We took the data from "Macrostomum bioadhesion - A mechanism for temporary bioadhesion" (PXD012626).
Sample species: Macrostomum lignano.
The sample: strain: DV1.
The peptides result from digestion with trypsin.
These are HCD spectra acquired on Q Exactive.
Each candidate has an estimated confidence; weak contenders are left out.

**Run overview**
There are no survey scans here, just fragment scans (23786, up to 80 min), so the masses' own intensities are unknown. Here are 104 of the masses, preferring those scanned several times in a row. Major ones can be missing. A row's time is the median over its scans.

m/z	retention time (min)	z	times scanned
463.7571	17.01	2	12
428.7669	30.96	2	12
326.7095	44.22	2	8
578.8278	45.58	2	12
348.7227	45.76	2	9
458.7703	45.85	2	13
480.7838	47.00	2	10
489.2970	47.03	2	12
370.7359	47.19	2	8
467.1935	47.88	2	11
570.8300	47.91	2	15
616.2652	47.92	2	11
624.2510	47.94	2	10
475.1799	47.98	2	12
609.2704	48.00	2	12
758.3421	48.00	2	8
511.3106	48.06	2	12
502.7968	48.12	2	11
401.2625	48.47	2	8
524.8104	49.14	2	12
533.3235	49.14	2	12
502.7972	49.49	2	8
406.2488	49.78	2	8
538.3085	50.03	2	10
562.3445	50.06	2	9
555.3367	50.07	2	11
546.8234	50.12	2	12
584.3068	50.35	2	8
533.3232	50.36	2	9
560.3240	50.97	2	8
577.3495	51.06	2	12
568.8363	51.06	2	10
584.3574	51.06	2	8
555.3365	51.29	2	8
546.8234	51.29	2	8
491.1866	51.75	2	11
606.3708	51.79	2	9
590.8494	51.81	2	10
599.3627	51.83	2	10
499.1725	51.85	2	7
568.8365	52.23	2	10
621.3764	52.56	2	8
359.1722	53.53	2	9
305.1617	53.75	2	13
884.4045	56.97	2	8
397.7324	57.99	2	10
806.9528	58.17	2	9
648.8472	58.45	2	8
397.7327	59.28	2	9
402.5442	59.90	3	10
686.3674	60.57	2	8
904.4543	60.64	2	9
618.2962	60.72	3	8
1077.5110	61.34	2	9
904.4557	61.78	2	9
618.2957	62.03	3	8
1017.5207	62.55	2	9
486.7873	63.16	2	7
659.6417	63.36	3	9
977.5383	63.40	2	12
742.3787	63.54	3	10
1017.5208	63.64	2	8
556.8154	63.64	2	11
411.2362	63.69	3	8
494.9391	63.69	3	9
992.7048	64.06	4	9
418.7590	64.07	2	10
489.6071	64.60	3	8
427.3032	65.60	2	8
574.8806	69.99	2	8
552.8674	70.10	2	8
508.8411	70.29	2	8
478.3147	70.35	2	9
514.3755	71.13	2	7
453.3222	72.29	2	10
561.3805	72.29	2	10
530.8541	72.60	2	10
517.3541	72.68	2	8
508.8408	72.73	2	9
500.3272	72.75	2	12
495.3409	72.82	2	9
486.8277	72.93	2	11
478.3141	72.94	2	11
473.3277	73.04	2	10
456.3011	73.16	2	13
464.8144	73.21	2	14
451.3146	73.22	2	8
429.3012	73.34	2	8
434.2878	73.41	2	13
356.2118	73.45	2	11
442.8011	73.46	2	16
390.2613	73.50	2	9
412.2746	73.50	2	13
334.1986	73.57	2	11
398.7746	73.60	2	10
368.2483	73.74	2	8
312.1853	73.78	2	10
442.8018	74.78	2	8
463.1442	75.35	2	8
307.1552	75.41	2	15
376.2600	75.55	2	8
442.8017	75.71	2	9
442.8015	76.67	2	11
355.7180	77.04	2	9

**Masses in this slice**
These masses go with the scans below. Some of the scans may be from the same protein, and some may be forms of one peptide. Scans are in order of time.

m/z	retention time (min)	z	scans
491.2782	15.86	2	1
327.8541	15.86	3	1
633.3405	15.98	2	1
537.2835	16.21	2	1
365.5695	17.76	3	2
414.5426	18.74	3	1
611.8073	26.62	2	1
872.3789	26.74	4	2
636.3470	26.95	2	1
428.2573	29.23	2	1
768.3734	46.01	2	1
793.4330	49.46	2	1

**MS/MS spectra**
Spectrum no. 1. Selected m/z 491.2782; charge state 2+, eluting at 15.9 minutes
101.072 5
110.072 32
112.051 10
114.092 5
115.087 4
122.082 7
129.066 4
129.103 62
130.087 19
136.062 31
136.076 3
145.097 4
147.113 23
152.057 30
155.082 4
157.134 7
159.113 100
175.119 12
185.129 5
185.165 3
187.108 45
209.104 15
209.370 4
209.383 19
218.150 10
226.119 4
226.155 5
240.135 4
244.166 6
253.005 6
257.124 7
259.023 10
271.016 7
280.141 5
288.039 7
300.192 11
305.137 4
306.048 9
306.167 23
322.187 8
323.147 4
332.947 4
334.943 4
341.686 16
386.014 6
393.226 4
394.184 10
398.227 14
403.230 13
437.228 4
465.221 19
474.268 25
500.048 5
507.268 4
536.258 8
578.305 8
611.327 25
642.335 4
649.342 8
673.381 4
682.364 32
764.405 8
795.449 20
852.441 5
Interpretation: SVIAHANAAK (confidence 99%)
Protein: Pyruvate kinase (A0A1I8GIZ3)
Matched peaks:
110.072 → imm. H
129.103 → y1-H2O
130.087 → y1-NH3
147.113 → y1
157.134 → internal IA-CO
159.113 → a2
185.129 → internal IA
187.108 → b2
209.104 → internal AH
218.150 → y2
257.124 → internal ANA
280.141 → internal AHA
300.192 → b3
306.167 → y6++
322.187 → internal IAH
323.147 → internal HAN
341.686 → y7++
393.226 → internal IAHA
394.184 → internal AHAN
398.227 → y8++
403.230 → y4
474.268 → y5
611.327 → y6
682.364 → y7
764.405 → b8
795.449 → y8

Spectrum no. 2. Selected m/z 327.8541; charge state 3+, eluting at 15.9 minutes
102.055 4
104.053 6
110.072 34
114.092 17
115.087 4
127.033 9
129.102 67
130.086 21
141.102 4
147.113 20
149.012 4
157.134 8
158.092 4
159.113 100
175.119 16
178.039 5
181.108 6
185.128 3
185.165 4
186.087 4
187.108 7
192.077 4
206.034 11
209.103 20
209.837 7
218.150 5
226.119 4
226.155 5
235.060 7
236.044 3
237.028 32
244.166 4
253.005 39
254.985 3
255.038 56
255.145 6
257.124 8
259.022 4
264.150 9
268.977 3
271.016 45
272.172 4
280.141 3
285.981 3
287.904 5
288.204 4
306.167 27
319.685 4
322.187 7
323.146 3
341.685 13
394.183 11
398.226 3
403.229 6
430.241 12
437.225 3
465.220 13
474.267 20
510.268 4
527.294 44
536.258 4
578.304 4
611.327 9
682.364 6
Same neutral mass as scan 1, at another charge and at about the same time. The peaks in common include that scan's y2, y4, y5, y6, y6++, y7, y7++ and y8++.
Interpretation: SVIAHANAAK (confidence 98%)
Protein: Pyruvate kinase (A0A1I8GIZ3)
Matched peaks:
110.072 → imm. H
129.102 → y1-H2O
130.086 → y1-NH3
147.113 → y1
159.113 → a2
187.108 → b2
218.150 → y2
257.124 → internal ANA
280.141 → internal AHA
306.167 → y6++
322.187 → internal IAH
323.146 → internal HAN
341.685 → y7++
394.183 → internal AHAN
398.226 → y8++
403.229 → y4
474.267 → y5
611.327 → y6
682.364 → y7

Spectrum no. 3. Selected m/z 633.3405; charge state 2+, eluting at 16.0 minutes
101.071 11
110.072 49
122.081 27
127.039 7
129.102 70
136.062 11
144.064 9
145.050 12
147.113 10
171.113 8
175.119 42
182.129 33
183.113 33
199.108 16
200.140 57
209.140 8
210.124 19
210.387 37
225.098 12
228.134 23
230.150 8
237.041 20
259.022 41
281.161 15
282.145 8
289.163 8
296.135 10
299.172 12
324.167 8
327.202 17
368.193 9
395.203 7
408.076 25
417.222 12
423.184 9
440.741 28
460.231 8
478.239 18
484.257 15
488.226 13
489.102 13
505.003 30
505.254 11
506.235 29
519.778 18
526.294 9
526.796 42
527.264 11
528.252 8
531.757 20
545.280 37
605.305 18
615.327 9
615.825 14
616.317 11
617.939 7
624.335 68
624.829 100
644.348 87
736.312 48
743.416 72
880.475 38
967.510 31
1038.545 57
Interpretation: QVASHVVQQNR (confidence 99%)
Protein: 4-hydroxyphenylpyruvate dioxygenase (A0A1I8IMR3)
Matched peaks:
101.071 → a1
110.072 → imm. H
171.113 → internal VA
175.119 → y1
200.140 → a2
210.124 → b2-H2O
225.098 → internal SH
228.134 → b2
281.161 → b3-H2O
282.145 → b3-NH3
289.163 → y2
296.135 → internal ASH
299.172 → b3
324.167 → internal SHV
327.202 → internal VVQ
368.193 → b4-H2O
395.203 → internal VASH
417.222 → y3
440.741 → y7++
484.257 → y8++
505.254 → b5-H2O
506.235 → b5-NH3
519.778 → y9++
528.252 → y4-NH3
545.280 → y4
605.305 → b6-NH3
624.335 → parent-H2O++
624.829 → parent-NH3++
644.348 → y5
743.416 → y6
880.475 → y7
967.510 → y8
1038.545 → y9

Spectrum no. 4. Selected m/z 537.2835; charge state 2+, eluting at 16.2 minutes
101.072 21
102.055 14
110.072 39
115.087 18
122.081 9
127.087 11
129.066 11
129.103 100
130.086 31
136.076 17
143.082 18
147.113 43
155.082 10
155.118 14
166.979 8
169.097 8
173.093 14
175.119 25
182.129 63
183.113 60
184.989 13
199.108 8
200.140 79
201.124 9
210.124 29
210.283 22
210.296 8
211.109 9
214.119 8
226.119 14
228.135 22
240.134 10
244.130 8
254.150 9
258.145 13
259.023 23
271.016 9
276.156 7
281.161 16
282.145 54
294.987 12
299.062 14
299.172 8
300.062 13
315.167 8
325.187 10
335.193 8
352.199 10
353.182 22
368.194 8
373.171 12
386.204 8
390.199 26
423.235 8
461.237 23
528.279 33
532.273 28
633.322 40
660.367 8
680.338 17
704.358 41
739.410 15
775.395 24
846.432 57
Interpretation: QVAAATAANEK (confidence 99%)
Protein: AMOP domain-containing protein (BOX15_Mlig017972g2, A0A267DMC0)
Matched peaks:
101.072 → a1
102.055 → imm. E
115.087 → internal AA-CO
129.103 → y1-H2O
130.086 → y1-NH3
143.082 → internal AA
147.113 → y1
155.082 → internal AT-H2O
173.093 → internal AT
200.140 → a2
210.124 → b2-H2O
211.109 → b2-NH3
214.119 → internal AAA
226.119 → internal AAT-H2O
228.135 → b2
244.130 → internal AAT
258.145 → y2-H2O
276.156 → y2
281.161 → b3-H2O
282.145 → b3-NH3
299.172 → b3
315.167 → internal AAAT
352.199 → b4-H2O
353.182 → b4-NH3
373.171 → y3-NH3
390.199 → y3
423.235 → b5-H2O
461.237 → y4
528.279 → parent-H2O++
532.273 → y5
633.322 → y6
704.358 → y7
775.395 → y8
846.432 → y9

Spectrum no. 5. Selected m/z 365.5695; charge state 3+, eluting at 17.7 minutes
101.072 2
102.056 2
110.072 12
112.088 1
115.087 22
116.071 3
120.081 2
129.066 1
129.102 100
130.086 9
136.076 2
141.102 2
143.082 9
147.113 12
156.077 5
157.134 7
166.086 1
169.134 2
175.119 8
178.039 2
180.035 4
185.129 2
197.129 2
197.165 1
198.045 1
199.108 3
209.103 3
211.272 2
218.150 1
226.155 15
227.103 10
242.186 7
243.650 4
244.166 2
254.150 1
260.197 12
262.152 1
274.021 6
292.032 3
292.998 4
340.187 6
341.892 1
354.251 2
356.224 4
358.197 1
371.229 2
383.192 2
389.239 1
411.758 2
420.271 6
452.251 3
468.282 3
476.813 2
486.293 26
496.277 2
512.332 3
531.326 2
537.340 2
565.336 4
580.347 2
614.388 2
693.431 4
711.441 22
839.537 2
Interpretation: AALKPKPEIK (confidence 99%)
Protein: Dolichyl-diphosphooligosaccharide--protein glycosyltransferase subunit 2 (A0A1I8GRK2)
Matched peaks:
102.056 → imm. E
115.087 → a2
129.102 → y1-H2O
130.086 → y1-NH3
143.082 → b2
147.113 → y1
242.186 → y2-H2O
243.650 → y4++
260.197 → y2
340.187 → internal PEI
341.892 → y9+++
354.251 → internal KPK
356.224 → y6++
371.229 → y3-H2O
389.239 → y3
411.758 → y7-NH3++
420.271 → y7++
452.251 → internal PKPE
468.282 → y4-H2O
476.813 → y8++
486.293 → y4
512.332 → y9++
565.336 → internal PKPEI
614.388 → y5
693.431 → y6-H2O
711.441 → y6
839.537 → y7

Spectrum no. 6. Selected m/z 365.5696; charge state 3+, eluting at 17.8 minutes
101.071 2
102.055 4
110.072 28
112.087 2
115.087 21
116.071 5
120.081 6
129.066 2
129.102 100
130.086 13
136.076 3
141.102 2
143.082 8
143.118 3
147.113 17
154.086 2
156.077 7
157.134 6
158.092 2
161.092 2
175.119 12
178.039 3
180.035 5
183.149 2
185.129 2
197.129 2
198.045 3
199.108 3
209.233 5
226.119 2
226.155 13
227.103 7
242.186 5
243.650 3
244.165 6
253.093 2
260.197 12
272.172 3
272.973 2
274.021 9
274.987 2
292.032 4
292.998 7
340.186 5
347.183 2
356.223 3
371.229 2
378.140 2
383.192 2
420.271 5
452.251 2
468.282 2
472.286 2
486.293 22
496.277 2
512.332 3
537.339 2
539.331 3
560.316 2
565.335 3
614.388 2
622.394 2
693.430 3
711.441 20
The same precursor as scan 5 and at about the same time. The peaks in common include scan 5's y2, y4, y4++, y5, y6, y6++, y7++ and y9++.
Interpretation: AALKPKPEIK (confidence 99%)
Protein: Dolichyl-diphosphooligosaccharide--protein glycosyltransferase subunit 2 (A0A1I8GRK2)
Matched peaks:
102.055 → imm. E
115.087 → a2
129.102 → y1-H2O
130.086 → y1-NH3
143.082 → b2
147.113 → y1
242.186 → y2-H2O
243.650 → y4++
260.197 → y2
340.186 → internal PEI
356.223 → y6++
371.229 → y3-H2O
420.271 → y7++
452.251 → internal PKPE
468.282 → y4-H2O
486.293 → y4
512.332 → y9++
565.335 → internal PKPEI
614.388 → y5
693.430 → y6-H2O
711.441 → y6

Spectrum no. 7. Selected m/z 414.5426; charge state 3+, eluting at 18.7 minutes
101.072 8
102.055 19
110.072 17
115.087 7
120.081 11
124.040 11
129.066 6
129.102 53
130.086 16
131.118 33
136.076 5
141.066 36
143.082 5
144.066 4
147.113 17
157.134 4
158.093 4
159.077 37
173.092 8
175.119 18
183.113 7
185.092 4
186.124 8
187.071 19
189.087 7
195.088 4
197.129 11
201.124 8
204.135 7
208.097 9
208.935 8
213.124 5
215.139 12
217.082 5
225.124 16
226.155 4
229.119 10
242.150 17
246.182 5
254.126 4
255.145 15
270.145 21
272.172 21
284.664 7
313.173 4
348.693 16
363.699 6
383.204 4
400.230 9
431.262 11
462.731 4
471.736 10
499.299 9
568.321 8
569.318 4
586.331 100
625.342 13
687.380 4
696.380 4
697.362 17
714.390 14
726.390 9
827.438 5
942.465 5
Interpretation: GELDTTGHGQVK (confidence 99%)
Protein: AMOP domain-containing protein (BOX15_Mlig017972g2, A0A267DMC0)
Matched peaks:
101.072 → imm. Q
102.055 → imm. E
110.072 → imm. H
129.102 → y1-H2O
130.086 → y1-NH3
147.113 → y1
159.077 → a2
187.071 → b2
246.182 → y2
284.664 → y5++
313.173 → y6++
363.699 → y7++
431.262 → y4
462.731 → y9-H2O++
471.736 → y9++
568.321 → y5
625.342 → y6
726.390 → y7
827.438 → y8
942.465 → y9

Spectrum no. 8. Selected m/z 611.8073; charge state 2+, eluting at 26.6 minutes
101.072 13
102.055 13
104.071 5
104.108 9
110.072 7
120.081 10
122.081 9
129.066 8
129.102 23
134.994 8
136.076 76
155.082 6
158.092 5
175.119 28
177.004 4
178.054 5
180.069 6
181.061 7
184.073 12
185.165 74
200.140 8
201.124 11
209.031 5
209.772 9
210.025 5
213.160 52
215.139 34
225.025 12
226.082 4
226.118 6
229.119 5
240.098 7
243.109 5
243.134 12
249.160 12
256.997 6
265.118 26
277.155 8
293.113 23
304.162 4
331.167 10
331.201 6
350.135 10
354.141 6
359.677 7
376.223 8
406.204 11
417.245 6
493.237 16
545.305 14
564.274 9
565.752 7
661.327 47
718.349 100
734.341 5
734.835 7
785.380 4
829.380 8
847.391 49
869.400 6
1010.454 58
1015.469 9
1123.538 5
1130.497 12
Interpretation: VLYEGPASSSGR (confidence 99%)
Protein: AMOP domain-containing protein (BOX15_Mlig017972g2, A0A267DMC0)
Matched peaks:
102.055 → imm. E
136.076 → imm. Y
155.082 → internal GP
158.092 → y1-NH3
175.119 → y1
185.165 → a2
213.160 → b2
226.118 → internal GPA
249.160 → internal LY-CO
265.118 → internal YE-CO
277.155 → internal LY
293.113 → internal YE
331.167 → y7++
350.135 → internal YEG
359.677 → y8++
376.223 → b3
406.204 → y4
493.237 → y5
564.274 → y6
661.327 → y7
718.349 → y8
829.380 → y9-H2O
847.391 → y9
1010.454 → y10
1123.538 → y11

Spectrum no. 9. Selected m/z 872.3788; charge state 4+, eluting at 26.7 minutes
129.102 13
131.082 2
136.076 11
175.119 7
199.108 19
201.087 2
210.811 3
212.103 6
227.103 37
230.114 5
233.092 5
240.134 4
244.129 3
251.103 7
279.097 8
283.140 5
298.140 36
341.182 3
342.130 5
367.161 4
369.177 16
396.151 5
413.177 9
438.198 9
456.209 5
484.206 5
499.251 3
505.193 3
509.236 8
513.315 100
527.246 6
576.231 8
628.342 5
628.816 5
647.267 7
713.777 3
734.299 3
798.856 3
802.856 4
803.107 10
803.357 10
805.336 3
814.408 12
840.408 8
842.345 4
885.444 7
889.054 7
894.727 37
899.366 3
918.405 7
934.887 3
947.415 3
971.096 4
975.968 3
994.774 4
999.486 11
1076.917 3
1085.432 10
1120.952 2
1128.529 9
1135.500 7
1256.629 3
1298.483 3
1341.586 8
Interpretation: no confident match

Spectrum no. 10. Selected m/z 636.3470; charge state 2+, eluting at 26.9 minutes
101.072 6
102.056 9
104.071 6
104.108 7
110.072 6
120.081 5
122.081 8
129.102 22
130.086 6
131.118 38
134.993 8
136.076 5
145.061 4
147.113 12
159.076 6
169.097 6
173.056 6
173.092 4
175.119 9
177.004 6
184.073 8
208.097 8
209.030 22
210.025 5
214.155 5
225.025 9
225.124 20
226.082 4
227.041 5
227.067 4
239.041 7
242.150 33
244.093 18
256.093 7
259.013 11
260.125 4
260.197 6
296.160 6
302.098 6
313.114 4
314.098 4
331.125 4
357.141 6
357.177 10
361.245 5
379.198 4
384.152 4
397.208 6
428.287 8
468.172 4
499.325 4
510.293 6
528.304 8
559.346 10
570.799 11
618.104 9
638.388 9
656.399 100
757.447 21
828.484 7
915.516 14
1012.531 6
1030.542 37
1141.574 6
Interpretation: IQDSATPPTTLK (confidence 99%)
Protein: AMOP domain-containing protein (BOX15_Mlig017972g2, A0A267DMC0)
Matched peaks:
101.072 → imm. Q
129.102 → y1-H2O
130.086 → y1-NH3
147.113 → y1
159.076 → internal SA
173.092 → internal AT
214.155 → a2
225.124 → b2-NH3
242.150 → b2
244.093 → internal QD
260.125 → internal SAT
260.197 → y2
296.160 → internal TPP
313.114 → internal QDS-H2O
331.125 → internal QDS
357.177 → b3
361.245 → y3
397.208 → internal TPPT
510.293 → internal PPTTL
559.346 → y5
570.799 → y11-H2O++
638.388 → y6-H2O
656.399 → y6
757.447 → y7
828.484 → y8
915.516 → y9
1012.531 → y10-H2O
1030.542 → y10
1141.574 → y11-NH3

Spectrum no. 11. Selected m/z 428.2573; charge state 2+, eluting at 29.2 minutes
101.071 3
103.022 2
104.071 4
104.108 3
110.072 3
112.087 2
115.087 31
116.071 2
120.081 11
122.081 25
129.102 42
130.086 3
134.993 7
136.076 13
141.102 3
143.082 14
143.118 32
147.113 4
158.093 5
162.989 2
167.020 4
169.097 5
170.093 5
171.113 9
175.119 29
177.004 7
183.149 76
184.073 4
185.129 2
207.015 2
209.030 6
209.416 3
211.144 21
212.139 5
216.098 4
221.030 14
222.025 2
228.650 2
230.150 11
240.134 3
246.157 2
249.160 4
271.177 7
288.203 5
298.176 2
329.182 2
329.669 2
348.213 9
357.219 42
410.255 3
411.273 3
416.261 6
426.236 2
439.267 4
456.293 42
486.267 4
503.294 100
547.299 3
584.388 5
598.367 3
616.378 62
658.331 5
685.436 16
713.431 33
Interpretation: AAPLSQLR (confidence 99%)
Protein: receptor protein serine/threonine kinase (A0A1I8H1Z9)
Matched peaks:
101.071 → imm. Q
112.087 → imm. R-NH3
115.087 → a2
141.102 → internal AP-CO
143.082 → b2
158.093 → y1-NH3
169.097 → internal AP
175.119 → y1
183.149 → internal PL-CO
211.144 → internal PL
212.139 → a3
216.098 → internal SQ
240.134 → b3
271.177 → y2-NH3
288.203 → y2
298.176 → internal PLS
329.182 → internal LSQ
348.213 → y6-H2O++
357.219 → y6++
416.261 → y3
426.236 → internal PLSQ
486.267 → y4-NH3
503.294 → y4
598.367 → y5-H2O
616.378 → y5
713.431 → y6

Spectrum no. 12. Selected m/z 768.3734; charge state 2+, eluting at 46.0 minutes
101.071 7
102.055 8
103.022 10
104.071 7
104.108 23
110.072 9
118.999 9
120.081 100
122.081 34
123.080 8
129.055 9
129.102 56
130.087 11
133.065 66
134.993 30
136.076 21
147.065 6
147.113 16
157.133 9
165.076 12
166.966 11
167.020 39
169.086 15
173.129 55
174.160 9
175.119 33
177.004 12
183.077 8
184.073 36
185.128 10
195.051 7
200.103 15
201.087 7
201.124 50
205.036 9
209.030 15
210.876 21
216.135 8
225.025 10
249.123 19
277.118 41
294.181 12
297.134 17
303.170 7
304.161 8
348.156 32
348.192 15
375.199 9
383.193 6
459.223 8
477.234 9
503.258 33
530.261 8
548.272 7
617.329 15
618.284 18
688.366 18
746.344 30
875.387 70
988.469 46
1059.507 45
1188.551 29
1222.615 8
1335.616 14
Interpretation: SLFEAIEQDQAER (confidence 99%)
Protein: 4-hydroxyphenylpyruvate dioxygenase (A0A1I8IMR3)
Matched peaks:
101.071 → imm. Q
102.055 → imm. E
120.081 → imm. F
157.133 → internal AI-CO
173.129 → a2
175.119 → y1
183.077 → internal EA-H2O
185.128 → internal AI
200.103 → internal QA
201.087 → internal EA
201.124 → b2
249.123 → internal FE-CO
277.118 → internal FE
304.161 → y2
348.156 → internal FEA
348.192 → b3
375.199 → y3
459.223 → b4-H2O
477.234 → b4
503.258 → y4
530.261 → y9++
548.272 → b5
618.284 → y5
746.344 → y6
875.387 → y7
988.469 → y8
1059.507 → y9
1188.551 → y10
1335.616 → y11

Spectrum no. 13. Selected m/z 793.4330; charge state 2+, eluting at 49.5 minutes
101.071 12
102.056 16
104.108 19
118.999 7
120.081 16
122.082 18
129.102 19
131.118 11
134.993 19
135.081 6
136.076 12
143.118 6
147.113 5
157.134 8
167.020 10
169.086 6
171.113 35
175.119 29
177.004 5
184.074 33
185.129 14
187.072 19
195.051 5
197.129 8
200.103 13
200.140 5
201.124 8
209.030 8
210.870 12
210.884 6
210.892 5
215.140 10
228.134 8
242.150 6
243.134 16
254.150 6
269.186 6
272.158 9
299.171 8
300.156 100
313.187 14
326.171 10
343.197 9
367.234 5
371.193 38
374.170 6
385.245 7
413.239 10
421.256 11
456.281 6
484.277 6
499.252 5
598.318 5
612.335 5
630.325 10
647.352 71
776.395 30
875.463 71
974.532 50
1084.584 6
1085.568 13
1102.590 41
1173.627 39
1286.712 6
Interpretation: IGELAQVVEPEFVR (confidence 99%)
Protein: TOG domain-containing protein (A0A1I8H4X3)
Matched peaks:
101.071 → imm. Q
102.056 → imm. E
120.081 → imm. F
143.118 → a2
157.134 → internal LA-CO
171.113 → b2
175.119 → y1
185.129 → internal LA
187.072 → internal GE
200.103 → internal AQ
200.140 → internal QV-CO
215.140 → internal EL-CO
228.134 → internal QV
243.134 → internal EL
272.158 → a3
299.171 → internal AQV
300.156 → b3
313.187 → internal LAQ
326.171 → internal VEP
371.193 → internal GELA
374.170 → internal PEF
385.245 → a4
413.239 → b4
421.256 → y3
456.281 → a5
484.277 → b5
612.335 → b6
630.325 → y5-NH3
647.352 → y5
776.395 → y6
875.463 → y7
974.532 → y8
1084.584 → y9-H2O
1085.568 → y9-NH3
1102.590 → y9
1173.627 → y10
1286.712 → y11

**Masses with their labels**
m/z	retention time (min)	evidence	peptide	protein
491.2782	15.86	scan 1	SVIAHANAAK	Pyruvate kinase (A0A1I8GIZ3)
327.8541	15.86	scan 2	SVIAHANAAK	Pyruvate kinase (A0A1I8GIZ3)
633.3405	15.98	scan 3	QVASHVVQQNR	4-hydroxyphenylpyruvate dioxygenase (A0A1I8IMR3)
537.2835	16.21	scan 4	QVAAATAANEK	AMOP domain-containing protein (A0A267DMC0)
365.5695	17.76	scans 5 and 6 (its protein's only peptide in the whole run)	AALKPKPEIK	Dolichyl-diphosphooligosaccharide--protein glycosyltransferase subunit 2 (A0A1I8GRK2) (rests on one peptide)
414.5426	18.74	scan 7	GELDTTGHGQVK	AMOP domain-containing protein (A0A267DMC0)
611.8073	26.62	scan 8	VLYEGPASSSGR	AMOP domain-containing protein (A0A267DMC0)
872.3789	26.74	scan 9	unknown	-
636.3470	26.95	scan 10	IQDSATPPTTLK	AMOP domain-containing protein (A0A267DMC0)
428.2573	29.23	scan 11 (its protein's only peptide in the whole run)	AAPLSQLR	receptor protein serine/threonine kinase (A0A1I8H1Z9) (rests on one peptide)
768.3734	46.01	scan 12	SLFEAIEQDQAER	4-hydroxyphenylpyruvate dioxygenase (A0A1I8IMR3)
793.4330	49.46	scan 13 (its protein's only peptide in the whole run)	IGELAQVVEPEFVR	TOG domain-containing protein (A0A1I8H4X3) (rests on one peptide)

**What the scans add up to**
- Scans 3 and 12: 2 peptides of 4-hydroxyphenylpyruvate dioxygenase (A0A1I8IMR3). These scans cover residues 664-674 and 974-986 of its 1207 residues.
- Scans 4, 7, 8 and 10: 4 peptides of AMOP domain-containing protein (BOX15_Mlig017972g2, A0A267DMC0). These scans cover residues 26-37, 409-420, 447-458 and 934-944 of its 1213 residues.